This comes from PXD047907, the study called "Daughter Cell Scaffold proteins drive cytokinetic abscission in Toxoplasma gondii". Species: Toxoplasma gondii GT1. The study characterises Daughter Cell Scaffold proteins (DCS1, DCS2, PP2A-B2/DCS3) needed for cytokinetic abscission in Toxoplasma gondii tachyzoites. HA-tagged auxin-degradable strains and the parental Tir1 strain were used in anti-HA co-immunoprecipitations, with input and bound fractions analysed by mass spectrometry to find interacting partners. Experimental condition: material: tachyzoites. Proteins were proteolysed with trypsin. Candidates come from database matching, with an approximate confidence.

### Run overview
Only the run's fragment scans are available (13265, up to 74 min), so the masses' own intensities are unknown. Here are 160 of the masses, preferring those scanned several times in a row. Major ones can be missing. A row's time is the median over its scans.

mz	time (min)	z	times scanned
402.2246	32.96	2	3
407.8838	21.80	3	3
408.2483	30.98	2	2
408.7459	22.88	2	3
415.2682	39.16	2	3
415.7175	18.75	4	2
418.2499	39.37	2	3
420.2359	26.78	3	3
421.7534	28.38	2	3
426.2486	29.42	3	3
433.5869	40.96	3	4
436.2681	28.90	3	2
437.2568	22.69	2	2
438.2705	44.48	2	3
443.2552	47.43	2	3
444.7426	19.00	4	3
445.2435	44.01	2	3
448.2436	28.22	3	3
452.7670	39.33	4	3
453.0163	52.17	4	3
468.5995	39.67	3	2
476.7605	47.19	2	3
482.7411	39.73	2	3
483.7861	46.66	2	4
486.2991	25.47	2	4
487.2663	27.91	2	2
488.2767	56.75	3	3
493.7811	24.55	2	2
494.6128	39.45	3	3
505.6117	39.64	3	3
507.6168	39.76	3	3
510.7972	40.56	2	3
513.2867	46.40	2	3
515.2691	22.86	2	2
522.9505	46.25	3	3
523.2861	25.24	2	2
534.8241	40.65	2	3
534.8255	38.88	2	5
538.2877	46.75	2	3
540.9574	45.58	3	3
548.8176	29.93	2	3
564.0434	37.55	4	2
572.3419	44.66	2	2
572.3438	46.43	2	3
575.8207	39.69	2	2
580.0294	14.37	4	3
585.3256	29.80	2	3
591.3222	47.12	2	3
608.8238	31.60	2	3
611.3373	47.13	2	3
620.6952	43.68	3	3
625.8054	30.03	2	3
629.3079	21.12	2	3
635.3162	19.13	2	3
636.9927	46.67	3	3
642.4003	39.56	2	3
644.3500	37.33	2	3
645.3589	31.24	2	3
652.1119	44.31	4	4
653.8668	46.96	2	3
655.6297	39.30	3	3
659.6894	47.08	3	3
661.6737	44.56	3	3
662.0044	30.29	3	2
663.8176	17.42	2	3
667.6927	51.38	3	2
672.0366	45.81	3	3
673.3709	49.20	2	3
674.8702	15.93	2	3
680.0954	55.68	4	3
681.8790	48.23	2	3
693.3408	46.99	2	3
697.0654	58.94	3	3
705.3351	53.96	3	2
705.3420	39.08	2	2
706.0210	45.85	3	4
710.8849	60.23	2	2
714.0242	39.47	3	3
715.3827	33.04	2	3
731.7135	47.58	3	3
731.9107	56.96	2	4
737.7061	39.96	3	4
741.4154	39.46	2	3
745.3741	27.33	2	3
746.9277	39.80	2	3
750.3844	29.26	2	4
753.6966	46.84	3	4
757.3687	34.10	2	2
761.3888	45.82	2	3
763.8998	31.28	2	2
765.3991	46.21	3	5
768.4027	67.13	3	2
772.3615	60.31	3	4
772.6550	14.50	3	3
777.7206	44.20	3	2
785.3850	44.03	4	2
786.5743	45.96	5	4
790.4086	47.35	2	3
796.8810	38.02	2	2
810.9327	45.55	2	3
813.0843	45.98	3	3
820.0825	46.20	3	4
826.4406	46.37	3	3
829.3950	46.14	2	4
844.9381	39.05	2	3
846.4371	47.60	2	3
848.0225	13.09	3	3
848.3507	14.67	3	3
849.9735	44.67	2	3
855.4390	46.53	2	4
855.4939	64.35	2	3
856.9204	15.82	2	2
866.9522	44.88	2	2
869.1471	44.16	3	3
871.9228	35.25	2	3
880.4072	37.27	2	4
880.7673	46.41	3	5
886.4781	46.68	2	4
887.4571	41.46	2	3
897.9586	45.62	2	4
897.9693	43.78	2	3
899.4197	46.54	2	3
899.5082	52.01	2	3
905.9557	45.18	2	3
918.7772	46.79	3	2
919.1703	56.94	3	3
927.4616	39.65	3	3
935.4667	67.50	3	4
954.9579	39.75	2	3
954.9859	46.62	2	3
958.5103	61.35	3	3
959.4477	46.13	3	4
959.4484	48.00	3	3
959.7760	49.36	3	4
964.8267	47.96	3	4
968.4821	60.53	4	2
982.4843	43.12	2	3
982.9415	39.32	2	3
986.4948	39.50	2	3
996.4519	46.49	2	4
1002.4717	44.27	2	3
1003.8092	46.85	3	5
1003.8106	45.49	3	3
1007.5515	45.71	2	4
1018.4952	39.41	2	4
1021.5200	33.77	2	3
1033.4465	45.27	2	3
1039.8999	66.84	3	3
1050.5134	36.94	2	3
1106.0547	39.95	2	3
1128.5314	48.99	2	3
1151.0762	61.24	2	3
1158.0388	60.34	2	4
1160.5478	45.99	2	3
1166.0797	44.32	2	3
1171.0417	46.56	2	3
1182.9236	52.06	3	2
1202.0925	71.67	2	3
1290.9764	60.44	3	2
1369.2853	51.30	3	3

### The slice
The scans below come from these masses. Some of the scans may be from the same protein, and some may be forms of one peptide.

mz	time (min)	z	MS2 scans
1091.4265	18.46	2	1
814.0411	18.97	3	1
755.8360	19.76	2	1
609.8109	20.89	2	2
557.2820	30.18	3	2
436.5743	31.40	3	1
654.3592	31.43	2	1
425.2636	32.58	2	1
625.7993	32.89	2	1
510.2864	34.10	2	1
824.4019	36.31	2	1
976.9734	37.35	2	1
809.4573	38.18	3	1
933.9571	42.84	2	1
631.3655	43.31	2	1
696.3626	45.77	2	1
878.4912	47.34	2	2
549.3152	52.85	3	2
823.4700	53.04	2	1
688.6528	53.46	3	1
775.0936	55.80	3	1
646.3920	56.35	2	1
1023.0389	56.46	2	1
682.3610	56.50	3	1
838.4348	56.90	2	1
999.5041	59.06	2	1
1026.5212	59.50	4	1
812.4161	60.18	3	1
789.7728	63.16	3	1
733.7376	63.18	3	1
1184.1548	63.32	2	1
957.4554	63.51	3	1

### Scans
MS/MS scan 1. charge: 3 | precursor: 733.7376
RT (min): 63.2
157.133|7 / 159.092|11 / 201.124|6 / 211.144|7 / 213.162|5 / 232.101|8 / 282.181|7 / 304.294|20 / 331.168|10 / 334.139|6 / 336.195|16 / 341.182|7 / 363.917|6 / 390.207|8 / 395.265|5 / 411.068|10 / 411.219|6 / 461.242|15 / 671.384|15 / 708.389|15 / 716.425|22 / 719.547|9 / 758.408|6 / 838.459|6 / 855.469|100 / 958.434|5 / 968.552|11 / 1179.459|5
Ions assigned: 390.207 (y4), 461.242 (y5 +A), 671.384 (y7 +PL), 336.195 (y7(2+)), 758.408 (y8 +S), 855.469 (y9 +P), 968.552 (y10 +L), 341.182 (b4-H2O), 201.124 (internal LS), 211.144 (internal LP), 282.181 (internal PLA)
Possible sequences:
1) ATSVLLMDLSSLLPSPLAASGR [0.90]
From: HEAT repeat-containing protein 1 (TGGT1_311030, S7W237)

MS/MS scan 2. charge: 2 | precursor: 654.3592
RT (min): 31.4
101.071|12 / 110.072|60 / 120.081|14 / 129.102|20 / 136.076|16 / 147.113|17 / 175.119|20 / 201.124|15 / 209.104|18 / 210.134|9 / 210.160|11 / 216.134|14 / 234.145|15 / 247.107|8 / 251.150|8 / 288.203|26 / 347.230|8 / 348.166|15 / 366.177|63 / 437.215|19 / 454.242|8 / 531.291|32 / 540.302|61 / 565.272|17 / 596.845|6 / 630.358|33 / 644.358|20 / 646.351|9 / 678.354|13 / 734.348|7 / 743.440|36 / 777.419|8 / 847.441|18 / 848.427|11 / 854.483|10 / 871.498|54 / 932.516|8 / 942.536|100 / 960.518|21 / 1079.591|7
Ions assigned: 175.119 (y1 +R), 288.203 (y2 +L), 531.291 (y5 +GGE), 630.358 (y6 +V), 743.440 (y7 +L), 871.498 (y8 +Q), 942.536 (y9 +A), 1079.591 (y10 +H), 540.302 (y10(2+)), 596.845 (y11(2+) +L), 366.177 (b3 +DLH), 437.215 (b4 +A), 565.272 (b5 +Q), 678.354 (b6 +L), 777.419 (b7 +V), 854.483 (y8-NH3), 348.166 (b3-H2O), 201.124 (a2), 209.104 (internal HA), 251.150 (internal LH), 101.071 (imm. Q), 110.072 (imm. H)
Possible sequences:
1) DLHAQLVGGELR [0.99]
From: Inosine-5'-monophosphate dehydrogenase (Q4VRV8)

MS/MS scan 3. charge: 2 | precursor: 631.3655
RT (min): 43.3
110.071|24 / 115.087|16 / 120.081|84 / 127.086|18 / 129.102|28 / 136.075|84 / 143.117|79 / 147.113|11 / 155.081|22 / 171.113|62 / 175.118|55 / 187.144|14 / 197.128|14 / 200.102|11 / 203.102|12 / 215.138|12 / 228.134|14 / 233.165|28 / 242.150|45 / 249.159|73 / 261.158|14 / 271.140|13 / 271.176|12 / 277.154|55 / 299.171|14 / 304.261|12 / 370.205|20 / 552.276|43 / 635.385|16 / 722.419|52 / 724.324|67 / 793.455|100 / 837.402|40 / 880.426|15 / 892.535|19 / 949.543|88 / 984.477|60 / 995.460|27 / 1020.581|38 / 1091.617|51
Ions assigned: 175.118 (y1 +R), 635.385 (y5), 722.419 (y6 +S), 793.455 (y7 +A), 949.543 (y9 +GV), 1020.581 (y10 +A), 1091.617 (y11 +A), 171.113 (b2 +AV), 242.150 (b3 +A), 370.205 (b5 +AG), 143.117 (a2), 200.102 (internal AAG), 228.134 (internal AGV), 233.165 (internal FL-CO), 261.158 (internal FL), 299.171 (internal VAAG), 120.081 (imm. F)
Possible sequences:
1) AVAAGVASFLLSR [0.99]
From: HEAT repeat-containing protein 1 (TGGT1_311030, S7W237)

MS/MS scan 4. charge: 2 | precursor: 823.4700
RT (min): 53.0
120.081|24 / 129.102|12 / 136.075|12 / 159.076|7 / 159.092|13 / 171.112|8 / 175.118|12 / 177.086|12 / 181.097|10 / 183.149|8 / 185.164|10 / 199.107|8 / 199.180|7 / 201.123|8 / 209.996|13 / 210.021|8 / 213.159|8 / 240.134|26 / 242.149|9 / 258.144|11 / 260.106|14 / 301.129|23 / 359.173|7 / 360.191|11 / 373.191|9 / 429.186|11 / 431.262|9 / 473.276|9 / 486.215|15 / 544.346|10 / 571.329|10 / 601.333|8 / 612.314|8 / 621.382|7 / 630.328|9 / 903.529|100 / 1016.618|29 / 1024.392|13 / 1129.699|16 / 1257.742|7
Ions assigned: 431.262 (y4), 544.346 (y5 +I), 903.529 (y8 +PYV), 1016.618 (y9 +I), 1129.699 (y10 +L), 159.076 (b2 +GT), 258.144 (b3 +V), 630.328 (b6 +MQL), 129.102 (y1-H2O), 240.134 (b3-H2O), 612.314 (b6-H2O), 185.164 (internal VI-CO), 201.123 (internal TV), 213.159 (internal VI), 242.149 (internal QL), 260.106 (internal MQ), 359.173 (internal VMQ), 360.191 (internal PYV), 373.191 (internal MQL), 473.276 (internal IPYV), 601.333 (internal PYVIQ), 136.075 (imm. Y)
Possible sequences:
1) GTVMQLIPYVIQGVK [0.99]
From: Inosine-5'-monophosphate dehydrogenase (Q4VRV8)

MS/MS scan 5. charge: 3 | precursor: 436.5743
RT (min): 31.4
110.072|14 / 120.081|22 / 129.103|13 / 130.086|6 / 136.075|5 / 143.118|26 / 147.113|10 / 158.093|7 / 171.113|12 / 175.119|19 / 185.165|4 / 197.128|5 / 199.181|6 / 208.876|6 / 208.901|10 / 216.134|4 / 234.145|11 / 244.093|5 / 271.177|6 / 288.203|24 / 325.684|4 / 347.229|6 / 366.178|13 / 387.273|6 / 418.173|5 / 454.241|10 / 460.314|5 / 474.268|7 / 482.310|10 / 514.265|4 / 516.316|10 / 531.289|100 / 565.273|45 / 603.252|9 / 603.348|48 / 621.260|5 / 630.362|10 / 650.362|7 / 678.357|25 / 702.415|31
The same neutral mass as scan 2, at another charge and at about the same time. Shared peaks include scan 2's b3, b5, b6, y1, y2, y5 and y6.
Ions assigned: 175.119 (y1 +R), 288.203 (y2 +L), 474.268 (y4 +GE), 531.289 (y5 +G), 630.362 (y6 +V), 366.178 (b3 +DLH), 565.273 (b5 +AQ), 678.357 (b6 +L), 158.093 (y1-NH3), 271.177 (y2-NH3), 514.265 (y5-NH3), 650.362 (a6), 244.093 (internal GGE), 110.072 (imm. H)
Possible sequences:
1) DLHAQLVGGELR [0.99]
From: Inosine-5'-monophosphate dehydrogenase (Q4VRV8)
Probable co-eluting peptide: GLVSEVIR, 2+, precursor 436.76. Ions: 171.113 (b2), 387.273 (y3), 516.316 (y4), 603.348 (y5), 702.415 (y6)

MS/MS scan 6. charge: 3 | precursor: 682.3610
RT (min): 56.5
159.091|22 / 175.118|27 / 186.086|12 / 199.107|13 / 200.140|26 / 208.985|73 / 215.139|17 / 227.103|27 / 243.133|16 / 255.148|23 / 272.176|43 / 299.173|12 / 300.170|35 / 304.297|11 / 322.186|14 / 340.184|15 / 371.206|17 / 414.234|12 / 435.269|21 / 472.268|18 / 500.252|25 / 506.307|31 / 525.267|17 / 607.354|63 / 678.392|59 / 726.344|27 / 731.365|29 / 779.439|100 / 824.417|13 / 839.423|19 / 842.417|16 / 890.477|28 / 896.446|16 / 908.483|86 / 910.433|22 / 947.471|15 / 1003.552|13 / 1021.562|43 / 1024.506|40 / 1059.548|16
Ions assigned: 175.118 (y1 +R), 322.186 (y2 +F), 435.269 (y3 +L), 506.307 (y4 +A), 607.354 (y5 +T), 678.392 (y6 +A), 779.439 (y7 +T), 908.483 (y8 +E), 1021.562 (y9 +L), 300.170 (b2 +WL), 371.206 (b3 +A), 500.252 (b4 +E), 726.344 (b6 +PE), 839.423 (b7 +L), 896.446 (b8 +G), 1024.506 (b9 +Q), 890.477 (y8-H2O), 1003.552 (y9-H2O), 272.176 (a2), 186.086 (internal GQ), 199.107 (internal EP-CO), 215.139 (internal EL-CO), 227.103 (internal EP), 243.133 (internal EL), 299.173 (internal LGQ), 340.184 (internal PEL), 525.267 (internal PELGQ), 159.091 (imm. W)
Possible sequences:
1) WLAEPELGQLETATALFR [0.99]
From: HEAT repeat-containing protein (TGGT1_305040, S7UI98)

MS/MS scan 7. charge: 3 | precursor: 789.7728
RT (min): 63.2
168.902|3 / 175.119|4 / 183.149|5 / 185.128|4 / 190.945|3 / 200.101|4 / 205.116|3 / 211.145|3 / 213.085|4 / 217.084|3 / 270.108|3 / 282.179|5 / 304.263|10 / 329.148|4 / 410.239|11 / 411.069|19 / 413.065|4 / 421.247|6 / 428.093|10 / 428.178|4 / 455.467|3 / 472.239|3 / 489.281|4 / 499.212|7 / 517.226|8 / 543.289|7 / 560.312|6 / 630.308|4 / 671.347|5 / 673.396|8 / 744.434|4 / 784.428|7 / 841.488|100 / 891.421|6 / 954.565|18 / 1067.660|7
Ions assigned: 175.119 (y1 +R), 489.281 (y4 +QSV), 560.312 (y5 +A), 673.396 (y6 +L), 744.434 (y7 +A), 841.488 (y8 +P), 421.247 (y8(2+)), 954.565 (y9 +L), 1067.660 (y10 +L), 517.226 (b6), 630.308 (b7 +L), 891.421 (b10 +GGF), 543.289 (y5-NH3), 428.178 (b5-H2O), 499.212 (b6-H2O), 183.149 (internal PL-CO), 185.128 (internal AL), 200.101 (internal AQ), 211.145 (internal PL), 282.179 (internal PLA), 410.239 (internal PLAQ)
Possible sequences:
1) SASEAALGGFPLAQLLPALAQSVR [0.90]
From: HEAT repeat-containing protein (TGGT1_305040, S7UI98)

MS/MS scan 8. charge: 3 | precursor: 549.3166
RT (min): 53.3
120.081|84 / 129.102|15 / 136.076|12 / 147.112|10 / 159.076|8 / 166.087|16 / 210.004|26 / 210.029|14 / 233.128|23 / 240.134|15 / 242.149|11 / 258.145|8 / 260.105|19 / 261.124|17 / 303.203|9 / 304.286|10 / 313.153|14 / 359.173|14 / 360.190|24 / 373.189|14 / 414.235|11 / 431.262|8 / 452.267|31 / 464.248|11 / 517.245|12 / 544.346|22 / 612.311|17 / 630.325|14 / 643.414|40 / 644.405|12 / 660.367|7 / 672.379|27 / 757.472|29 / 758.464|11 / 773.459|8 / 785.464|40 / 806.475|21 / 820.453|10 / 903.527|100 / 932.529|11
The same neutral mass as scan 4, at another charge and at about the same time. Shared peaks include scan 4's b2, b3, b6, y4, y5 and y8.
Ions assigned: 147.112 (y1 +K), 303.203 (y3 +GV), 431.262 (y4 +Q), 544.346 (y5 +I), 643.414 (y6 +V), 806.475 (y7 +Y), 903.527 (y8 +P), 452.267 (y8(2+)), 159.076 (b2 +GT), 258.145 (b3 +V), 517.245 (b5 +MQ), 630.325 (b6 +L), 129.102 (y1-H2O), 414.235 (y4-NH3), 240.134 (b3-H2O), 612.311 (b6-H2O), 233.128 (internal PY-CO), 242.149 (internal QL), 260.105 (internal MQ), 261.124 (internal PY), 359.173 (internal VMQ), 360.190 (internal PYV), 373.189 (internal MQL), 136.076 (imm. Y)
Possible sequences:
1) GTVMQLIPYVIQGVK [0.99]
From: Inosine-5'-monophosphate dehydrogenase (Q4VRV8)

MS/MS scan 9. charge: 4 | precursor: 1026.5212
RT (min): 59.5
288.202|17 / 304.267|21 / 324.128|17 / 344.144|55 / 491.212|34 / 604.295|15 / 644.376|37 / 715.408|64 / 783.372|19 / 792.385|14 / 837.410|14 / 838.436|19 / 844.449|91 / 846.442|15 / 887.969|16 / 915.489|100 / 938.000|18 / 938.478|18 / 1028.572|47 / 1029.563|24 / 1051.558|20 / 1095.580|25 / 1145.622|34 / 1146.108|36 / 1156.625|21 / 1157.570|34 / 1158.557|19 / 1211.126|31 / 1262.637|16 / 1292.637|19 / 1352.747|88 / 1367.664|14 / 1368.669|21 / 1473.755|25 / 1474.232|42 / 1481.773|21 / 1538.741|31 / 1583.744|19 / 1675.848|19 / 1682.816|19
Ions assigned: 288.202 (y2 +LR), 644.376 (y5 +NEL), 715.408 (y6 +A), 844.449 (y7 +E), 915.489 (y8 +A), 1028.572 (y9 +L), 1156.625 (y10 +Q), 1352.747 (y12 +PV), 1481.773 (y13 +E), 1675.848 (y15 +GH), 838.436 (y15(2+)), 887.969 (y16(2+) +V), 1051.558 (y19(2+) +DLV), 1145.622 (y21(2+) +TS), 1211.126 (y22(2+) +M), 1473.755 (y27(2+)), 344.144 (b3 +DID), 491.212 (b4 +F), 604.295 (b5 +L), 1367.664 (b12), 1583.744 (b14 +SE), 792.385 (b14(2+)), 1682.816 (b15 +V), 1474.232 (b27(2+)), 783.372 (b14-H2O(2+)), 324.128 (internal GHE), 1368.669 (b12 iso1)
Possible sequences:
1) DIDFLTDVHTPLSEVMTSDLVVGHEPVQLAEANELLR [0.99]
From: Inosine-5'-monophosphate dehydrogenase (Q4VRV8)

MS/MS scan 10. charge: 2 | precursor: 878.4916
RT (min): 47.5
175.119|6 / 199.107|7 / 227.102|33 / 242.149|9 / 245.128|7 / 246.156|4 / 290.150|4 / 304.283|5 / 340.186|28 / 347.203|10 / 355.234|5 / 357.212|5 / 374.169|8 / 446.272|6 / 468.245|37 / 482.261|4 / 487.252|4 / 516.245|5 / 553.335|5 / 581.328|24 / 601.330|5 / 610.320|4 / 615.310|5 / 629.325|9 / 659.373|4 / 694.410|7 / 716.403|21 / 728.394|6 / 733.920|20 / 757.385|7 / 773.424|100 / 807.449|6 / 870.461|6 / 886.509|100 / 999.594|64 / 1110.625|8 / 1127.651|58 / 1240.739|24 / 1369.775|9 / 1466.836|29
Ions assigned: 175.119 (y1 +R), 246.156 (y2 +A), 347.203 (y3 +T), 446.272 (y4 +V), 716.403 (y7 +GNV), 773.424 (y8 +G), 886.509 (y9 +I), 999.594 (y10 +I), 1127.651 (y11 +Q), 1240.739 (y12 +L), 1369.775 (y13 +E), 1466.836 (y14 +P), 733.920 (y14(2+)), 807.449 (y15(2+) +F), 290.150 (b3 +AAF), 516.245 (b5 +PE), 629.325 (b6 +L), 757.385 (b7 +Q), 870.461 (b8 +I), 1110.625 (y11-NH3), 601.330 (a6), 199.107 (internal PE-CO), 227.102 (internal PE), 242.149 (internal LQ), 245.128 (internal FP), 340.186 (internal PEL), 355.234 (internal LQI), 374.169 (internal FPE), 468.245 (internal PELQ), 487.252 (internal FPEL), 581.328 (internal PELQI), 694.410 (internal PELQII)
Possible sequences:
1) AAFPELQIIGGNVVTAR [0.99]
From: Inosine-5'-monophosphate dehydrogenase (Q4VRV8)

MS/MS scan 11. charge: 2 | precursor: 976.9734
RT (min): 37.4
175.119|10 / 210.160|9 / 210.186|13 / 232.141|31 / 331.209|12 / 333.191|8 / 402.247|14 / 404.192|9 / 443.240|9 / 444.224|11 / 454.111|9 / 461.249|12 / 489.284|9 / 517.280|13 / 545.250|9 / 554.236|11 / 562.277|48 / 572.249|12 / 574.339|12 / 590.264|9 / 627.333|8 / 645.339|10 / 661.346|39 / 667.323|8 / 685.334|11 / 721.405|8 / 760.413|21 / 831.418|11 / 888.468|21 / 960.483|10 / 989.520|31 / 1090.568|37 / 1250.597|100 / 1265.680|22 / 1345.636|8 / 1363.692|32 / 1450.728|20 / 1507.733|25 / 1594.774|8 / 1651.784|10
Ions assigned: 175.119 (y1 +R), 232.141 (y2 +G), 331.209 (y3 +V), 402.247 (y4 +A), 562.277 (y5 +C[+57.0215]), 661.346 (y6 +V), 760.413 (y7 +V), 888.468 (y8 +Q), 989.520 (y9 +T), 1090.568 (y10 +T), 1250.597 (y11 +C[+57.0215]), 1363.692 (y12 +I), 1450.728 (y13 +S), 1507.733 (y14 +G), 1594.774 (y15 +S), 1651.784 (y16 +G), 590.264 (b7), 545.250 (y5-NH3), 572.249 (b7-H2O), 685.334 (b8-H2O)
Possible sequences:
1) IGMGSGSIC[+57.0215]TTQVVC[+57.0215]AVGR [0.99]
From: Inosine-5'-monophosphate dehydrogenase (Q4VRV8)

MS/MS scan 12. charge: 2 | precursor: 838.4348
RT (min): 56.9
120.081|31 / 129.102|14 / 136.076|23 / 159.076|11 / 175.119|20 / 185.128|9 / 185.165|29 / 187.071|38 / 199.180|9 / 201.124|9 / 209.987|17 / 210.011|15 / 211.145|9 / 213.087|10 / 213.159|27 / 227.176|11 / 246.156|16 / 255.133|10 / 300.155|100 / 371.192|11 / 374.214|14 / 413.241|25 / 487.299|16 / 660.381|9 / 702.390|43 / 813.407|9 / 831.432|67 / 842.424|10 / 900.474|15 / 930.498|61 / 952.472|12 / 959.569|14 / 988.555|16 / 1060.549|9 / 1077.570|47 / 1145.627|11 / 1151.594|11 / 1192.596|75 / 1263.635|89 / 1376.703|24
Ions assigned: 175.119 (y1 +R), 246.156 (y2 +A), 374.214 (y3 +Q), 487.299 (y4 +L), 702.390 (y6 +SQ), 831.432 (y7 +E), 930.498 (y8 +V), 1077.570 (y9 +F), 1192.596 (y10 +D), 1263.635 (y11 +A), 187.071 (b2 +DA), 300.155 (b3 +L), 413.241 (b4 +L), 1060.549 (y9-NH3), 159.076 (a2), 185.128 (internal AL), 199.180 (internal LL-CO), 227.176 (internal LL), 120.081 (imm. F)
Possible sequences:
1) DALLADFVESQLQAR [0.99]
From: HEAT repeat-containing protein 1 (TGGT1_311030, S7W237)

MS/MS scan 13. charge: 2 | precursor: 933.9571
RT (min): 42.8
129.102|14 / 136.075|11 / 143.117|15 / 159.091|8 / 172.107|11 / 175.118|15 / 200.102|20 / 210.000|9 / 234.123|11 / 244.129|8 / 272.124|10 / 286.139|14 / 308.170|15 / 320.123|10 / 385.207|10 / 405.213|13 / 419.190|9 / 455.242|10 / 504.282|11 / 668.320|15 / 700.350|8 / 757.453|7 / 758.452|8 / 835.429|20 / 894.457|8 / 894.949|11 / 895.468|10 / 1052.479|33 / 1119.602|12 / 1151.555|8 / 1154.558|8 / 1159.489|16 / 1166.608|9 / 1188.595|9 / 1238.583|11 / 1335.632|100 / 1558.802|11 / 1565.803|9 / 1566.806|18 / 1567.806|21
Ions assigned: 175.118 (y1 +R), 835.429 (y7), 1052.479 (y9 +GC[+57.0215]), 1151.555 (y10 +V), 1238.583 (y11 +S), 1335.632 (y12 +P), 668.320 (y12(2+)), 419.190 (b4), 244.129 (internal SVG), 286.139 (internal DGL), 320.123 (internal FDG), 136.075 (imm. Y)
Possible sequences:
1) VFDGLPSVGC[+57.0215]PLYSAER [0.90]
From: HEAT repeat-containing protein 1 (TGGT1_311030, S7W237)

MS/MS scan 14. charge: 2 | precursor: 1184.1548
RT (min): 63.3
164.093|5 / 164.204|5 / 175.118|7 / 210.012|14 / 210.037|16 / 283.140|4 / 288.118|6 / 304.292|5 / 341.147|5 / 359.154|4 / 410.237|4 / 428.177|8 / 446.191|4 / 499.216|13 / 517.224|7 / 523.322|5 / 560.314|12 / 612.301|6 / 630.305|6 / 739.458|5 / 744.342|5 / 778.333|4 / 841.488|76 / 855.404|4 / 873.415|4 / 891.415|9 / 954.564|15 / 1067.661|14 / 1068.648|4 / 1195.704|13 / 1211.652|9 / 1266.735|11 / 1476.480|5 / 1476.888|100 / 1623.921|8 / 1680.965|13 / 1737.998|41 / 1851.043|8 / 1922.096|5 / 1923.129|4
Same neutral mass as scan 7, at another charge and at about the same time. Recurring here: that scan's b6, b7, b10, y1, y5, y8, y9 and y10.
Ions assigned: 175.118 (y1 +R), 560.314 (y5), 841.488 (y8 +PAL), 954.564 (y9 +L), 1067.661 (y10 +L), 1195.704 (y11 +Q), 1266.735 (y12 +A), 1476.888 (y14 +PL), 1623.921 (y15 +F), 1680.965 (y16 +G), 1737.998 (y17 +G), 1851.043 (y18 +L), 1922.096 (y19 +A), 446.191 (b5), 517.224 (b6 +A), 630.305 (b7 +L), 744.342 (b9 +GG), 891.415 (b10 +F), 428.177 (b5-H2O), 499.216 (b6-H2O), 612.301 (b7-H2O), 873.415 (b10-H2O), 288.118 (internal ASE), 359.154 (internal ASEA), 410.237 (internal PLAQ), 523.322 (internal PLAQL)
Possible sequences:
1) SASEAALGGFPLAQLLPALAQSVR [0.98]
From: HEAT repeat-containing protein (TGGT1_305040, S7UI98)

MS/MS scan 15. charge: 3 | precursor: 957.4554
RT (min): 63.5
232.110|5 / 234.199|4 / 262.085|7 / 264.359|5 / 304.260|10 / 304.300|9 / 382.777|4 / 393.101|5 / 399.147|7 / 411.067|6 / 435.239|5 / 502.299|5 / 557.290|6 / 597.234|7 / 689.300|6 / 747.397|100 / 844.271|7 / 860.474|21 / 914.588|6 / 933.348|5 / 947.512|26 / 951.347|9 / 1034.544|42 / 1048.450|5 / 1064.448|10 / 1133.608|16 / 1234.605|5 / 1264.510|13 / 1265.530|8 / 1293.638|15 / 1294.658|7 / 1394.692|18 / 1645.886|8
Ions assigned: 747.397 (y7), 860.474 (y8 +L), 947.512 (y9 +S), 1034.544 (y10 +S), 1133.608 (y11 +V), 1293.638 (y12 +C[+57.0215]), 1394.692 (y13 +T), 951.347 (b9), 1064.448 (b10 +L), 1264.510 (b12 +EA), 399.147 (b4-H2O), 933.348 (b9-H2O), 262.085 (internal TC[+57.0215])
Possible sequences:
1) ESEAC[+57.0215]MTAALEALVTC[+57.0215]VSSLPSSSTIR [0.90]
From: HEAT repeat-containing protein (TGGT1_305040, S7UI98)

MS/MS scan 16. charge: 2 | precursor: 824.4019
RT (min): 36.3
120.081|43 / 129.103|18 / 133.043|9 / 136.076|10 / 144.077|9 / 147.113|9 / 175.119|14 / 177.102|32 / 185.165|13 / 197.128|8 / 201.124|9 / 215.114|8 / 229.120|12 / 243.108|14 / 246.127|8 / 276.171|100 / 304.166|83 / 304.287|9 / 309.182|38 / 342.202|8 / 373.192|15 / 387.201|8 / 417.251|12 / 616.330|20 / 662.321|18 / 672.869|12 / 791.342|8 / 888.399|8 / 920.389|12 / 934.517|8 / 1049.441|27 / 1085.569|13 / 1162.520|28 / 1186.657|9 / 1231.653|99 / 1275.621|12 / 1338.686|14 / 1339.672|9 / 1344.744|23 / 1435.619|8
Ions assigned: 175.119 (y1 +R), 304.166 (y2 +E), 662.321 (y5 +EQT), 791.342 (y6 +E), 920.389 (y7 +E), 1049.441 (y8 +E), 1162.520 (y9 +L), 1275.621 (y10 +L), 1435.619 (y11 +C[+57.0215]), 373.192 (b3 +LVC[+57.0215]), 387.201 (y3-H2O), 185.165 (a2), 133.043 (imm. C(cam))
Possible sequences:
1) LVC[+57.0215]LLEEEEQTER [0.99]
From: COP9 signalosome complex subunit 5 (TGGT1_308590, S7USQ6)

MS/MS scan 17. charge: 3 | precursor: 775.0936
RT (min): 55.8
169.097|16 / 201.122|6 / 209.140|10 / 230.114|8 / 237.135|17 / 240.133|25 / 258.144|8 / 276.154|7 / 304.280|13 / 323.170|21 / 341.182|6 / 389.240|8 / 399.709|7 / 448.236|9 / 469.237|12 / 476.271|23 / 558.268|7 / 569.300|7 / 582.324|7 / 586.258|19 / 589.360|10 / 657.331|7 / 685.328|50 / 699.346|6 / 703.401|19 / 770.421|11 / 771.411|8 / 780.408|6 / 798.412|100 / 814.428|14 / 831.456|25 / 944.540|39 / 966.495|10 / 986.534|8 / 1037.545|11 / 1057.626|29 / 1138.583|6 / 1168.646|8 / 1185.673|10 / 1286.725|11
Ions assigned: 276.154 (y2 +EK), 389.240 (y3 +L), 476.271 (y4 +S), 589.360 (y5 +L), 703.401 (y6 +N), 831.456 (y7 +Q), 944.540 (y8 +L), 1057.626 (y9 +L), 1185.673 (y10 +Q), 1286.725 (y11 +T), 237.135 (b2 +HV), 586.258 (b5 +SDF), 685.328 (b6 +V), 798.412 (b7 +L), 399.709 (b7(2+)), 448.236 (b8(2+) +P), 966.495 (b9 +A), 1037.545 (b10 +A), 1138.583 (b11 +T), 258.144 (y2-H2O), 814.428 (y7-NH3), 1168.646 (y10-NH3), 780.408 (b7-H2O), 209.140 (a2), 558.268 (a5), 657.331 (a6), 770.421 (a7), 169.097 (internal PA), 201.122 (internal LS), 230.114 (internal TQ), 240.133 (internal PAA), 341.182 (internal PAAT), 469.237 (internal PAATQ), 582.324 (internal PAATQL)
Possible sequences:
1) HVSDFVLPAATQLLQNLSLEK [0.99]
From: HEAT repeat-containing protein (TGGT1_305040, S7UI98)

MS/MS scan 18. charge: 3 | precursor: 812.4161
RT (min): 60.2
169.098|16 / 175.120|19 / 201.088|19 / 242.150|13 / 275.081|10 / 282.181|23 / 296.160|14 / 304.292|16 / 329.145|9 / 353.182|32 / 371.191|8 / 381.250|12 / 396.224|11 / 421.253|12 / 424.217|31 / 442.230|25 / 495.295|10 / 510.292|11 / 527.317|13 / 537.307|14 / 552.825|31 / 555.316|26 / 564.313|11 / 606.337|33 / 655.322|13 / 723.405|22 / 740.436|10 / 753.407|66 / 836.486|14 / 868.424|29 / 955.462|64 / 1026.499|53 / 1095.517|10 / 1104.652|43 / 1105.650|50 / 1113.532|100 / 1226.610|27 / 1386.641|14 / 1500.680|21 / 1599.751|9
Ions assigned: 175.120 (y1 +R), 421.253 (y3 +FV), 606.337 (y5 +GQ), 753.407 (y6 +F), 868.424 (y7 +D), 955.462 (y8 +S), 1026.499 (y9 +A), 1113.532 (y10 +S), 1226.610 (y11 +L), 1386.641 (y12 +C[+57.0215]), 1500.680 (y13 +N), 1599.751 (y14 +V), 201.088 (b2 +EA), 371.191 (b4 +LG), 442.230 (b5 +A), 555.316 (b6 +L), 723.405 (b8 +PA), 836.486 (b9 +I), 1095.517 (y10-H2O), 296.160 (b3-H2O), 353.182 (b4-H2O), 424.217 (b5-H2O), 537.307 (b6-H2O), 527.317 (a6), 169.098 (internal PA), 242.150 (internal ALG), 275.081 (internal NC[+57.0215]), 282.181 (internal ALP), 381.250 (internal PAIV), 495.295 (internal PAIVN), 655.322 (internal PAIVNC[+57.0215])
Possible sequences:
1) EALGALPAIVNC[+57.0215]LSASDFGQFVR [0.99]
From: HEAT repeat-containing protein (TGGT1_305040, S7UI98)

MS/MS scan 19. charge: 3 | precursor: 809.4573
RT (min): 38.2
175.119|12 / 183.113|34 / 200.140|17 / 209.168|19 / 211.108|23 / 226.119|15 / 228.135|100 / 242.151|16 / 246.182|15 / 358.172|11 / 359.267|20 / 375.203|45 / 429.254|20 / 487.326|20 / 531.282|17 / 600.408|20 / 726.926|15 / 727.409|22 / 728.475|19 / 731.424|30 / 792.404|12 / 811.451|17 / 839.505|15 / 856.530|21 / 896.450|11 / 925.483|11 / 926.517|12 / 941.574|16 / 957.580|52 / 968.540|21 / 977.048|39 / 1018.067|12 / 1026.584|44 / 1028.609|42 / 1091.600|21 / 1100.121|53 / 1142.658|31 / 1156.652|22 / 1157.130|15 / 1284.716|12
Ions assigned: 246.182 (y2 +VK), 359.267 (y3 +L), 487.326 (y4 +Q), 600.408 (y5 +L), 728.475 (y6 +Q), 856.530 (y7 +Q), 957.580 (y8 +T), 1142.658 (y10 +NA), 926.517 (y16(2+)), 977.048 (y17(2+) +T), 1026.584 (y18(2+) +V), 1100.121 (y19(2+) +F), 1157.130 (y20(2+) +N), 228.135 (b2 +LN), 375.203 (b3 +F), 731.424 (b6 +VTR), 941.574 (b8 +PL), 1028.609 (b9 +S), 1156.652 (b10 +Q), 1284.716 (b11 +Q), 839.505 (y7-NH3), 968.540 (y17-NH3(2+)), 1018.067 (y18-NH3(2+)), 1091.600 (y19-NH3(2+)), 211.108 (b2-NH3), 358.172 (b3-NH3), 811.451 (b7-NH3), 200.140 (a2), 242.151 (internal QL)
Possible sequences:
1) LNFVTRPLSQQNATQQLQLVK [0.99]
From: Uncharacterized protein (TGGT1_233340, S7V3P8)

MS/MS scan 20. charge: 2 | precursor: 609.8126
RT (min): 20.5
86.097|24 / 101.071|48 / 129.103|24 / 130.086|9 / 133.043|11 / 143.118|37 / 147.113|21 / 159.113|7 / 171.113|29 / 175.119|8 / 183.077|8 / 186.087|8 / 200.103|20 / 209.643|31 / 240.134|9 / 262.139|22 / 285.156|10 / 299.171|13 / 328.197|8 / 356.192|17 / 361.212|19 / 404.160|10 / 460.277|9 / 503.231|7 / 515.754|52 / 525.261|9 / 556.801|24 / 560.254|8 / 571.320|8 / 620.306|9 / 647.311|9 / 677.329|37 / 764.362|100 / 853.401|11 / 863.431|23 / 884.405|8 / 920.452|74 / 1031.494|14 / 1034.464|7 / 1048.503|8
Ions assigned: 147.113 (y1 +K), 262.139 (y2 +D), 361.212 (y3 +V), 460.277 (y4 +V), 620.306 (y5 +C[+57.0215]), 677.329 (y6 +G), 764.362 (y7 +S), 863.431 (y8 +V), 920.452 (y9 +G), 1048.503 (y10 +Q), 171.113 (b2 +VA), 299.171 (b3 +Q), 356.192 (b4 +G), 129.103 (y1-H2O), 130.086 (y1-NH3), 1031.494 (y10-NH3), 515.754 (y10-H2O(2+)), 525.261 (b6-NH3), 143.118 (a2), 328.197 (a4), 186.087 (internal QG), 200.103 (internal AQ), 285.156 (internal QGV), 404.160 (internal VSGC[+57.0215]), 101.071 (imm. Q), 133.043 (imm. C(cam))
Possible sequences:
1) VAQGVSGC[+57.0215]VVDK [0.99]
From: Inosine-5'-monophosphate dehydrogenase (Q4VRV8)

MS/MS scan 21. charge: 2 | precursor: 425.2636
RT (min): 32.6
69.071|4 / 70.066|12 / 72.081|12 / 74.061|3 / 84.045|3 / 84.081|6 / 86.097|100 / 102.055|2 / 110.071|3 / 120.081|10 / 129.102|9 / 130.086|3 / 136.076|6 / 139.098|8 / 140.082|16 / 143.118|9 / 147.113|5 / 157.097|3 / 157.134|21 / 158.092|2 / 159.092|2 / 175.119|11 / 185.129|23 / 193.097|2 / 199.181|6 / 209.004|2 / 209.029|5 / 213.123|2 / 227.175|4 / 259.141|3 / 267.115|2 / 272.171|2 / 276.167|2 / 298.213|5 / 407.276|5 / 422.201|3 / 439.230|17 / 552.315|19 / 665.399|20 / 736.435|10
Ions assigned: 175.119 (y1 +R), 276.167 (y2 +T), 439.230 (y3 +Y), 552.315 (y4 +L), 665.399 (y5 +L), 736.435 (y6 +A), 185.129 (b2 +IA), 298.213 (b3 +L), 158.092 (y1-NH3), 259.141 (y2-NH3), 422.201 (y3-NH3), 157.134 (a2), 199.181 (internal LL-CO), 227.175 (internal LL), 74.061 (imm. T), 86.097 (imm. L/I), 136.076 (imm. Y)
Possible sequences:
1) IALLYTR [0.95]
From: HEAT repeat-containing protein (TGGT1_305040, S7UI98)

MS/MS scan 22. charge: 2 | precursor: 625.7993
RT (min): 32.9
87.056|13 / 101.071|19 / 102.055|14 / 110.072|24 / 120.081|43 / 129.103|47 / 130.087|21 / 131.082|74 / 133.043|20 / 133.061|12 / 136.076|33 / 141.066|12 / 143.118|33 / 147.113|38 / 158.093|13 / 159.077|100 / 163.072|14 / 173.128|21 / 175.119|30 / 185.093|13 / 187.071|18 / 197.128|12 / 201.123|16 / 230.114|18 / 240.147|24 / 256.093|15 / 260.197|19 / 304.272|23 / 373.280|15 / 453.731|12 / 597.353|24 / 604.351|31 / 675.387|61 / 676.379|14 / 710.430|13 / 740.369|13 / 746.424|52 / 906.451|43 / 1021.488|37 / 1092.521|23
Ions assigned: 147.113 (y1 +K), 260.197 (y2 +L), 373.280 (y3 +L), 604.351 (y5 +C[+57.0215]A), 675.387 (y6 +A), 746.424 (y7 +A), 906.451 (y8 +C[+57.0215]), 453.731 (y8(2+)), 1021.488 (y9 +D), 1092.521 (y10 +A), 159.077 (b2 +SA), 230.114 (b3 +A), 129.103 (y1-H2O), 130.087 (y1-NH3), 141.066 (b2-H2O), 131.082 (a2), 187.071 (internal AD), 133.043 (imm. C(cam))
Possible sequences:
1) SAADC[+57.0215]AAC[+57.0215]ALLK [0.99]
From: HEAT repeat-containing protein (TGGT1_305040, S7UI98)

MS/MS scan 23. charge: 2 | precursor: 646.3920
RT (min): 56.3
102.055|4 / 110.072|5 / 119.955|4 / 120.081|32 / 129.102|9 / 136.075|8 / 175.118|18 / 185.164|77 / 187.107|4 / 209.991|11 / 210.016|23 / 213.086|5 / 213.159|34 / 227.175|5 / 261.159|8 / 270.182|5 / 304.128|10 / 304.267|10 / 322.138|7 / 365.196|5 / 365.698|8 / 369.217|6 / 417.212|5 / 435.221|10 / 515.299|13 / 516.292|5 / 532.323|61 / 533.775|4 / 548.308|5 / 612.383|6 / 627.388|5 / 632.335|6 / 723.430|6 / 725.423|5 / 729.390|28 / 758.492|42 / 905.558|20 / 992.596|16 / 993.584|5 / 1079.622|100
Ions assigned: 175.118 (y1 +R), 532.323 (y4 +PFL), 758.492 (y6 +LL), 905.558 (y7 +F), 992.596 (y8 +S), 1079.622 (y9 +S), 213.159 (b2 +LV), 515.299 (y4-NH3), 185.164 (a2), 187.107 (internal VS), 227.175 (internal LL), 261.159 (internal FL), 304.128 (internal SSF-H2O), 322.138 (internal SSF), 435.221 (internal SSFL), 120.081 (imm. F)
Possible sequences:
1) LVSSFLLPFLR [0.99]
From: HEAT repeat-containing protein 1 (TGGT1_311030, S7W237)

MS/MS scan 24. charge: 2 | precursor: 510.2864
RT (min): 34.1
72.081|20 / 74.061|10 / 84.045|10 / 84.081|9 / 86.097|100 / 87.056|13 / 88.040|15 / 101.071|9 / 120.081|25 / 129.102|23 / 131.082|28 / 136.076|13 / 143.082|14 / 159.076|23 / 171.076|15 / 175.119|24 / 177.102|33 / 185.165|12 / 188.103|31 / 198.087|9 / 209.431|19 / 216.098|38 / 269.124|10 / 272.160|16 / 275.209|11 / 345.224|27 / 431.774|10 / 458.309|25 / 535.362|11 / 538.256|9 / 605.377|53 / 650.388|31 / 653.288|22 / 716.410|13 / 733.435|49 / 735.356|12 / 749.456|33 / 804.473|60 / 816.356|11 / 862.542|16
Ions assigned: 175.119 (y1 +R), 345.224 (y3 +GL), 458.309 (y4 +L), 605.377 (y5 +F), 733.435 (y6 +Q), 804.473 (y7 +A), 216.098 (b2 +NT), 716.410 (y6-NH3), 198.087 (b2-H2O), 269.124 (b3-H2O), 87.056 (a1), 188.103 (a2), 74.061 (imm. T), 84.045 (imm. Q-NH3), 86.097 (imm. L/I), 101.071 (imm. Q), 120.081 (imm. F)
Possible sequences:
1) NTAQFLGLR [0.99]
From: Uncharacterized protein (TGGT1_258170, A0A125YG76)
Probable co-eluting peptide: SALVDFLKK, 2+, precursor 510.81. Ions: 159.076 (b2), 272.160 (b3), 275.209 (y2), 535.362 (y4), 650.388 (y5), 749.456 (y6), 862.542 (y7)

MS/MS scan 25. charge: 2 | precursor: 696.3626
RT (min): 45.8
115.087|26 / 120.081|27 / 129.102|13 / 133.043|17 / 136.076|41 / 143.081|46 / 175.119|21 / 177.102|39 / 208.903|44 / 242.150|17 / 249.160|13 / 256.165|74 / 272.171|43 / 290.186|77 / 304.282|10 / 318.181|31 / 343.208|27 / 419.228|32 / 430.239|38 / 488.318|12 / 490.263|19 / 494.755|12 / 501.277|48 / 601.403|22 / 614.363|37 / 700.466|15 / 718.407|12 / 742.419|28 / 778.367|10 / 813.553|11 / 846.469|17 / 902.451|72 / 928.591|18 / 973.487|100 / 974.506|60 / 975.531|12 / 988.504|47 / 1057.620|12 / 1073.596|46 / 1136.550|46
Ions assigned: 175.119 (y1 +R), 488.318 (y4 +LLS), 601.403 (y5 +L), 700.466 (y6 +V), 813.553 (y7 +L), 928.591 (y8 +D), 1057.620 (y9 +E), 133.043 (imm. C(cam))
Possible sequences:
1) SSC[+57.0215]EDLVLLLSR [0.90]
From: HEAT repeat-containing protein 1 (TGGT1_311030, S7W237)

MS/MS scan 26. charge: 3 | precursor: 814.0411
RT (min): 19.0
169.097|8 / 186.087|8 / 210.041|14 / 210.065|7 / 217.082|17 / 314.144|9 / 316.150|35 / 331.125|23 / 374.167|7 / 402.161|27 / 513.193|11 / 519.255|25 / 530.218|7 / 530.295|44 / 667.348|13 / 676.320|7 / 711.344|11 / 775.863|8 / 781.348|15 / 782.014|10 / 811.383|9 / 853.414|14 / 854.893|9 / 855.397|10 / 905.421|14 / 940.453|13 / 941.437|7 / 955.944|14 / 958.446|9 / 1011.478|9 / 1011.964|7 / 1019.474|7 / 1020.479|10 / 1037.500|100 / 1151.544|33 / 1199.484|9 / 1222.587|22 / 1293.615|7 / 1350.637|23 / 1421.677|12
Ions assigned: 530.295 (y6), 667.348 (y7 +H), 853.414 (y9 +GE), 940.453 (y10 +S), 1037.500 (y11 +P), 519.255 (y11(2+)), 1151.544 (y12 +N), 1222.587 (y13 +A), 1293.615 (y14 +A), 1350.637 (y15 +G), 1421.677 (y16 +A), 711.344 (y16(2+)), 775.863 (y17(2+) +E), 811.383 (y18(2+) +A), 854.893 (y19(2+) +S), 905.421 (y20(2+) +T), 955.944 (y21(2+) +T), 217.082 (b2 +TD), 331.125 (b3 +N), 402.161 (b4 +A), 530.218 (b5 +Q), 1020.479 (y11-NH3), 513.193 (b5-NH3), 374.167 (a4), 186.087 (internal NA), 314.144 (internal NAQ), 855.397 (y19(2+) iso1)
Possible sequences:
1) TDNAQTTSAEAGAANPSGEHPSAGAK [0.99]
From: Uncharacterized protein (TGGT1_258170, A0A125YG76)

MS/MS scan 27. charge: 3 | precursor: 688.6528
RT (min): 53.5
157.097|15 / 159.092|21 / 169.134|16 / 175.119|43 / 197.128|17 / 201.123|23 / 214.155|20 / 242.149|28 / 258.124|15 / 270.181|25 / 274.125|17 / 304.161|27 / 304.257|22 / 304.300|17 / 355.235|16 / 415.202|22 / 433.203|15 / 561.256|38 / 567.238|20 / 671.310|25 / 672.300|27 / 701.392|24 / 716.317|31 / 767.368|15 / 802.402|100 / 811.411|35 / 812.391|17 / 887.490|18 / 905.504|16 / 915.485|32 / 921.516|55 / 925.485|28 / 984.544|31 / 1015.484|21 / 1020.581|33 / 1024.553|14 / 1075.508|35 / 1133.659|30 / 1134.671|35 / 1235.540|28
Ions assigned: 175.119 (y1 +R), 304.161 (y2 +E), 433.203 (y3 +E), 561.256 (y4 +Q), 802.402 (y6 +LQ), 915.485 (y7 +L), 1075.508 (y8 +C[+57.0215]), 1235.540 (y9 +C[+57.0215]), 258.124 (b2 +WA), 716.317 (b6), 671.310 (y5-H2O), 672.300 (y5-NH3), 214.155 (internal LQ-CO), 242.149 (internal LQ), 355.235 (internal LLQ), 159.092 (imm. W)
Possible sequences:
1) WAALNC[+57.0215]LC[+57.0215]C[+57.0215]LLQQEER [0.99]
From: HEAT repeat-containing protein (TGGT1_305040, S7UI98)

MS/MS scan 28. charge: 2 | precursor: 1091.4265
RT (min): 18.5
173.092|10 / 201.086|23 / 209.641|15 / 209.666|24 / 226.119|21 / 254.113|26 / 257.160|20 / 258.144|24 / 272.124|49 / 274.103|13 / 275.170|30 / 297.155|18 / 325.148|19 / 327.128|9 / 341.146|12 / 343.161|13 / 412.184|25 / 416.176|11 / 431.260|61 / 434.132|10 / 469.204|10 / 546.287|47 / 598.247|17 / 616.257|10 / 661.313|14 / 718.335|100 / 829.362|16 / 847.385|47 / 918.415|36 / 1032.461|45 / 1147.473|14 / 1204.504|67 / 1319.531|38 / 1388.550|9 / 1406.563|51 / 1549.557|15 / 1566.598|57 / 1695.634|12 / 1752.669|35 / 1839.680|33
Ions assigned: 275.170 (y2 +QK), 431.260 (y4 +GV), 546.287 (y5 +D), 661.313 (y6 +D), 718.335 (y7 +G), 847.385 (y8 +E), 918.415 (y9 +A), 1032.461 (y10 +N), 1147.473 (y11 +D), 1204.504 (y12 +G), 1319.531 (y13 +D), 1406.563 (y14 +S), 1566.598 (y15 +C[+57.0215]), 1695.634 (y16 +E), 1752.669 (y17 +G), 1839.680 (y18 +S), 201.086 (b2 +EA), 272.124 (b3 +A), 343.161 (b4 +A), 616.257 (b7 +SGE), 257.160 (y2-H2O), 258.144 (y2-NH3), 829.362 (y8-H2O), 1388.550 (y14-H2O), 1549.557 (y15-NH3), 254.113 (b3-H2O), 325.148 (b4-H2O), 412.184 (b5-H2O), 469.204 (b6-H2O), 598.247 (b7-H2O), 173.092 (a2), 274.103 (internal SGE), 434.132 (internal SGEC[+57.0215])
Possible sequences:
1) EAAASGEC[+57.0215]SDGDNAEGDDGVQK [0.99]
From: Uncharacterized protein (TGGT1_233340, S7V3P8)

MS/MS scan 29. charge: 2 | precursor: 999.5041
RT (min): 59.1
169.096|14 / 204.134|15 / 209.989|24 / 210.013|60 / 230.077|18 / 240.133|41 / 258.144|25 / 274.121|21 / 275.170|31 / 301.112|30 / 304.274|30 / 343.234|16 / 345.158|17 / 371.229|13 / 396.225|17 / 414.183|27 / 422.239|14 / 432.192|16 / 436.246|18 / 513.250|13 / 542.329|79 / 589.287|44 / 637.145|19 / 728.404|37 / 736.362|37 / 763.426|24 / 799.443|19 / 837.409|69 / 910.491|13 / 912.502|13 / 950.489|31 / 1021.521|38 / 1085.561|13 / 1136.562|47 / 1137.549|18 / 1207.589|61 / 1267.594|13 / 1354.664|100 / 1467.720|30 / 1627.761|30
Ions assigned: 204.134 (y2 +GK), 275.170 (y3 +A), 589.287 (y7), 736.362 (y8 +F), 837.409 (y9 +T), 950.489 (y10 +I), 1021.521 (y11 +A), 1136.562 (y12 +D), 1207.589 (y13 +A), 1354.664 (y14 +F), 1467.720 (y15 +I), 1627.761 (y16 +C[+57.0215]), 258.144 (b3 +VSA), 371.229 (b4 +L), 169.096 (b2-H2O), 240.133 (b3-H2O), 513.250 (b5-H2O), 343.234 (a4), 274.121 (internal LC[+57.0215]), 345.158 (internal ALC[+57.0215]), 432.192 (internal SALC[+57.0215])
Possible sequences:
1) VSALC[+57.0215]IFADAITFGGAEAGK [0.99]
From: HEAT repeat-containing protein (TGGT1_305040, S7UI98)

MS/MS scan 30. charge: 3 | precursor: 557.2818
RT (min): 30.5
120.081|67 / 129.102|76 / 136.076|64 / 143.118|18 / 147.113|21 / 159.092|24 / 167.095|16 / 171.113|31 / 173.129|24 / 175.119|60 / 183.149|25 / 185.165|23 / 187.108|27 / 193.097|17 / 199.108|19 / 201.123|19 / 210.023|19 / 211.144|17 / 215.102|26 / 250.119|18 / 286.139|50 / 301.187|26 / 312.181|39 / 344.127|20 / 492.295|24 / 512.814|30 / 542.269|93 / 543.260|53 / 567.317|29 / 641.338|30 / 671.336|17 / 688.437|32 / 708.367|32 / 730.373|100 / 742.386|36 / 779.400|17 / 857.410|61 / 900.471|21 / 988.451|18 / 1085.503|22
Ions assigned: 175.119 (y1 +R), 312.181 (y2 +H), 542.269 (y4 +TE), 641.338 (y5 +V), 742.386 (y6 +T), 857.410 (y7 +D), 988.451 (y8 +M), 1085.503 (y9 +P), 543.260 (y9(2+)), 199.108 (b2 +TP), 567.317 (b6-H2O), 171.113 (a2), 344.127 (internal PMD)
Possible sequences:
1) TPIVSSPMDTVTEHR [0.99]
From: Inosine-5'-monophosphate dehydrogenase (Q4VRV8)

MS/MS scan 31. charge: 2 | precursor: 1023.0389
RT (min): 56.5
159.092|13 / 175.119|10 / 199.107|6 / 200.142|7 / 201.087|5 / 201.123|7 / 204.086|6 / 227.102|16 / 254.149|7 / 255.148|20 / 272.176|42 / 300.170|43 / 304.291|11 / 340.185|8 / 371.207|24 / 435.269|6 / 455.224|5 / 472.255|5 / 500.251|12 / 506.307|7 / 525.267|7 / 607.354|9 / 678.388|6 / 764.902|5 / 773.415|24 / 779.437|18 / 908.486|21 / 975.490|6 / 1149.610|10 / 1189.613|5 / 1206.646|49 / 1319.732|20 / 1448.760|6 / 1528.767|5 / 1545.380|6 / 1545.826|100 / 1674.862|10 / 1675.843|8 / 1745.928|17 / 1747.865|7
The same neutral mass as scan 6, at another charge and at about the same time. Shared peaks include that scan's b4, y1, y3, y4, y5, y6, y7 and y8.
Ions assigned: 175.119 (y1 +R), 435.269 (y3 +LF), 506.307 (y4 +A), 607.354 (y5 +T), 678.388 (y6 +A), 779.437 (y7 +T), 908.486 (y8 +E), 1149.610 (y10 +QL), 1206.646 (y11 +G), 1319.732 (y12 +L), 1448.760 (y13 +E), 1545.826 (y14 +P), 773.415 (y14(2+)), 1674.862 (y15 +E), 1745.928 (y16 +A), 300.170 (b2 +WL), 371.207 (b3 +A), 500.251 (b4 +E), 1189.613 (y11-NH3), 764.902 (y14-NH3(2+)), 272.176 (a2), 472.255 (a4), 199.107 (internal EP-CO), 201.087 (internal AE), 227.102 (internal EP), 340.185 (internal PEL), 525.267 (internal PELGQ), 159.092 (imm. W)
Possible sequences:
1) WLAEPELGQLETATALFR [0.99]
From: HEAT repeat-containing protein (TGGT1_305040, S7UI98)

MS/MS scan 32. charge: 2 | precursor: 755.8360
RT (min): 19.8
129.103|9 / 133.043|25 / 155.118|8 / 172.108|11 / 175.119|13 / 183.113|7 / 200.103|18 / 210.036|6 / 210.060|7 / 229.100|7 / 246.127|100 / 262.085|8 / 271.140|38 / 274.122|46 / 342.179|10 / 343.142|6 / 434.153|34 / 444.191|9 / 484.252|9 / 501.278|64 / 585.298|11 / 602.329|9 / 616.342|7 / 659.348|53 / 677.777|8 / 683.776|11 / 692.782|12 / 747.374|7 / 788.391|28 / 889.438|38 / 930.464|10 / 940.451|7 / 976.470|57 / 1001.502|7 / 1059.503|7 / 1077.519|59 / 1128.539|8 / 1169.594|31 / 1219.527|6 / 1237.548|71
Ions assigned: 175.119 (y1 +R), 501.278 (y4 +PTQ), 602.329 (y5 +T), 659.348 (y6 +G), 788.391 (y7 +E), 889.438 (y8 +T), 976.470 (y9 +S), 1077.519 (y10 +T), 1237.548 (y11 +C[+57.0215]), 274.122 (b2 +C[+57.0215]L), 434.153 (b3 +C[+57.0215]), 484.252 (y4-NH3), 585.298 (y5-NH3), 1059.503 (y10-H2O), 1219.527 (y11-H2O), 133.043 (a1), 246.127 (a2), 262.085 (internal C[+57.0215]T)
Possible sequences:
1) C[+57.0215]LC[+57.0215]TSTEGTPTQR [0.99]
From: Uncharacterized protein (TGGT1_233340, S7V3P8)

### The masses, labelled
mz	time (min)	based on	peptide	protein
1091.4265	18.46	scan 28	EAAASGEC[+57.0215]SDGDNAEGDDGVQK	Uncharacterized protein (S7V3P8)
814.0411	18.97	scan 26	TDNAQTTSAEAGAANPSGEHPSAGAK	Uncharacterized protein (A0A125YG76)
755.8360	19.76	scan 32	C[+57.0215]LC[+57.0215]TSTEGTPTQR	Uncharacterized protein (S7V3P8)
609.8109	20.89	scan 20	VAQGVSGC[+57.0215]VVDK	Inosine-5'-monophosphate dehydrogenase (Q4VRV8)
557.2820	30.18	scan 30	TPIVSSPMDTVTEHR	Inosine-5'-monophosphate dehydrogenase (Q4VRV8)
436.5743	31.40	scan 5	DLHAQLVGGELR	Inosine-5'-monophosphate dehydrogenase (Q4VRV8)
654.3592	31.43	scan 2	DLHAQLVGGELR	Inosine-5'-monophosphate dehydrogenase (Q4VRV8)
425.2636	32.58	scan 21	IALLYTR	HEAT repeat-containing protein (S7UI98)
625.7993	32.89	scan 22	SAADC[+57.0215]AAC[+57.0215]ALLK	HEAT repeat-containing protein (S7UI98)
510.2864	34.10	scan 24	NTAQFLGLR	Uncharacterized protein (A0A125YG76)
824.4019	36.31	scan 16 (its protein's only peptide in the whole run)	LVC[+57.0215]LLEEEEQTER	COP9 signalosome complex subunit 5 (S7USQ6) (rests on one peptide)
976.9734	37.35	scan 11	IGMGSGSIC[+57.0215]TTQVVC[+57.0215]AVGR	Inosine-5'-monophosphate dehydrogenase (Q4VRV8)
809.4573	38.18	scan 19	LNFVTRPLSQQNATQQLQLVK	Uncharacterized protein (S7V3P8)
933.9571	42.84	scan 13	VFDGLPSVGC[+57.0215]PLYSAER	HEAT repeat-containing protein 1 (S7W237)
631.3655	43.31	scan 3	AVAAGVASFLLSR	HEAT repeat-containing protein 1 (S7W237)
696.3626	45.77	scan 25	SSC[+57.0215]EDLVLLLSR	HEAT repeat-containing protein 1 (S7W237)
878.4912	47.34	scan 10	AAFPELQIIGGNVVTAR	Inosine-5'-monophosphate dehydrogenase (Q4VRV8)
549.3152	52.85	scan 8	GTVMQLIPYVIQGVK	Inosine-5'-monophosphate dehydrogenase (Q4VRV8)
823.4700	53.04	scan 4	GTVMQLIPYVIQGVK	Inosine-5'-monophosphate dehydrogenase (Q4VRV8)
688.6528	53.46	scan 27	WAALNC[+57.0215]LC[+57.0215]C[+57.0215]LLQQEER	HEAT repeat-containing protein (S7UI98)
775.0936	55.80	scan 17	HVSDFVLPAATQLLQNLSLEK	HEAT repeat-containing protein (S7UI98)
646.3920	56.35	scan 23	LVSSFLLPFLR	HEAT repeat-containing protein 1 (S7W237)
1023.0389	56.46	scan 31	WLAEPELGQLETATALFR	HEAT repeat-containing protein (S7UI98)
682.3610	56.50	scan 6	WLAEPELGQLETATALFR	HEAT repeat-containing protein (S7UI98)
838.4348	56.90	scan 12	DALLADFVESQLQAR	HEAT repeat-containing protein 1 (S7W237)
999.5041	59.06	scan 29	VSALC[+57.0215]IFADAITFGGAEAGK	HEAT repeat-containing protein (S7UI98)
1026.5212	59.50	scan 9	DIDFLTDVHTPLSEVMTSDLVVGHEPVQLAEANELLR	Inosine-5'-monophosphate dehydrogenase (Q4VRV8)
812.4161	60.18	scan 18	EALGALPAIVNC[+57.0215]LSASDFGQFVR	HEAT repeat-containing protein (S7UI98)
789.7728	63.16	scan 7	SASEAALGGFPLAQLLPALAQSVR	HEAT repeat-containing protein (S7UI98)
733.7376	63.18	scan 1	ATSVLLMDLSSLLPSPLAASGR	HEAT repeat-containing protein 1 (S7W237)
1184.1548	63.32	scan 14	SASEAALGGFPLAQLLPALAQSVR	HEAT repeat-containing protein (S7UI98)
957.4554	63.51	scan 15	ESEAC[+57.0215]MTAALEALVTC[+57.0215]VSSLPSSSTIR	HEAT repeat-containing protein (S7UI98)

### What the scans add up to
- Scans 1, 3, 12, 13, 23 and 25: 6 peptides of HEAT repeat-containing protein 1 (TGGT1_311030, S7W237). These scans cover residues 581-609, 718-739, 1058-1070, 1651-1661 and 1817-1831 of its 3738 residues.
- Scans 2, 4, 5, 8, 9, 10, 11, 20 and 30: 7 peptides of Inosine-5'-monophosphate dehydrogenase (Q4VRV8). These scans cover residues 51-65, 150-186, 276-292, 307-325, 475-501 and 514-525 of its 551 residues.
- Scans 6, 7, 14, 15, 17, 18, 21, 22, 27, 29 and 31: 9 peptides of HEAT repeat-containing protein (TGGT1_305040, S7UI98). These scans cover residues 36-59, 148-165, 205-231, 442-457, 770-792, 812-832, 966-985 and 1059-1077 of its 1173 residues.
- Scans 19, 28 and 32: 3 peptides of Uncharacterized protein (TGGT1_233340, S7V3P8). These scans cover residues 271-292, 351-363 and 463-483 of its 877 residues.
- Scans 24 and 26: 2 peptides of Uncharacterized protein (TGGT1_258170, A0A125YG76). These scans cover residues 2-27 and 357-365 of its 408 residues.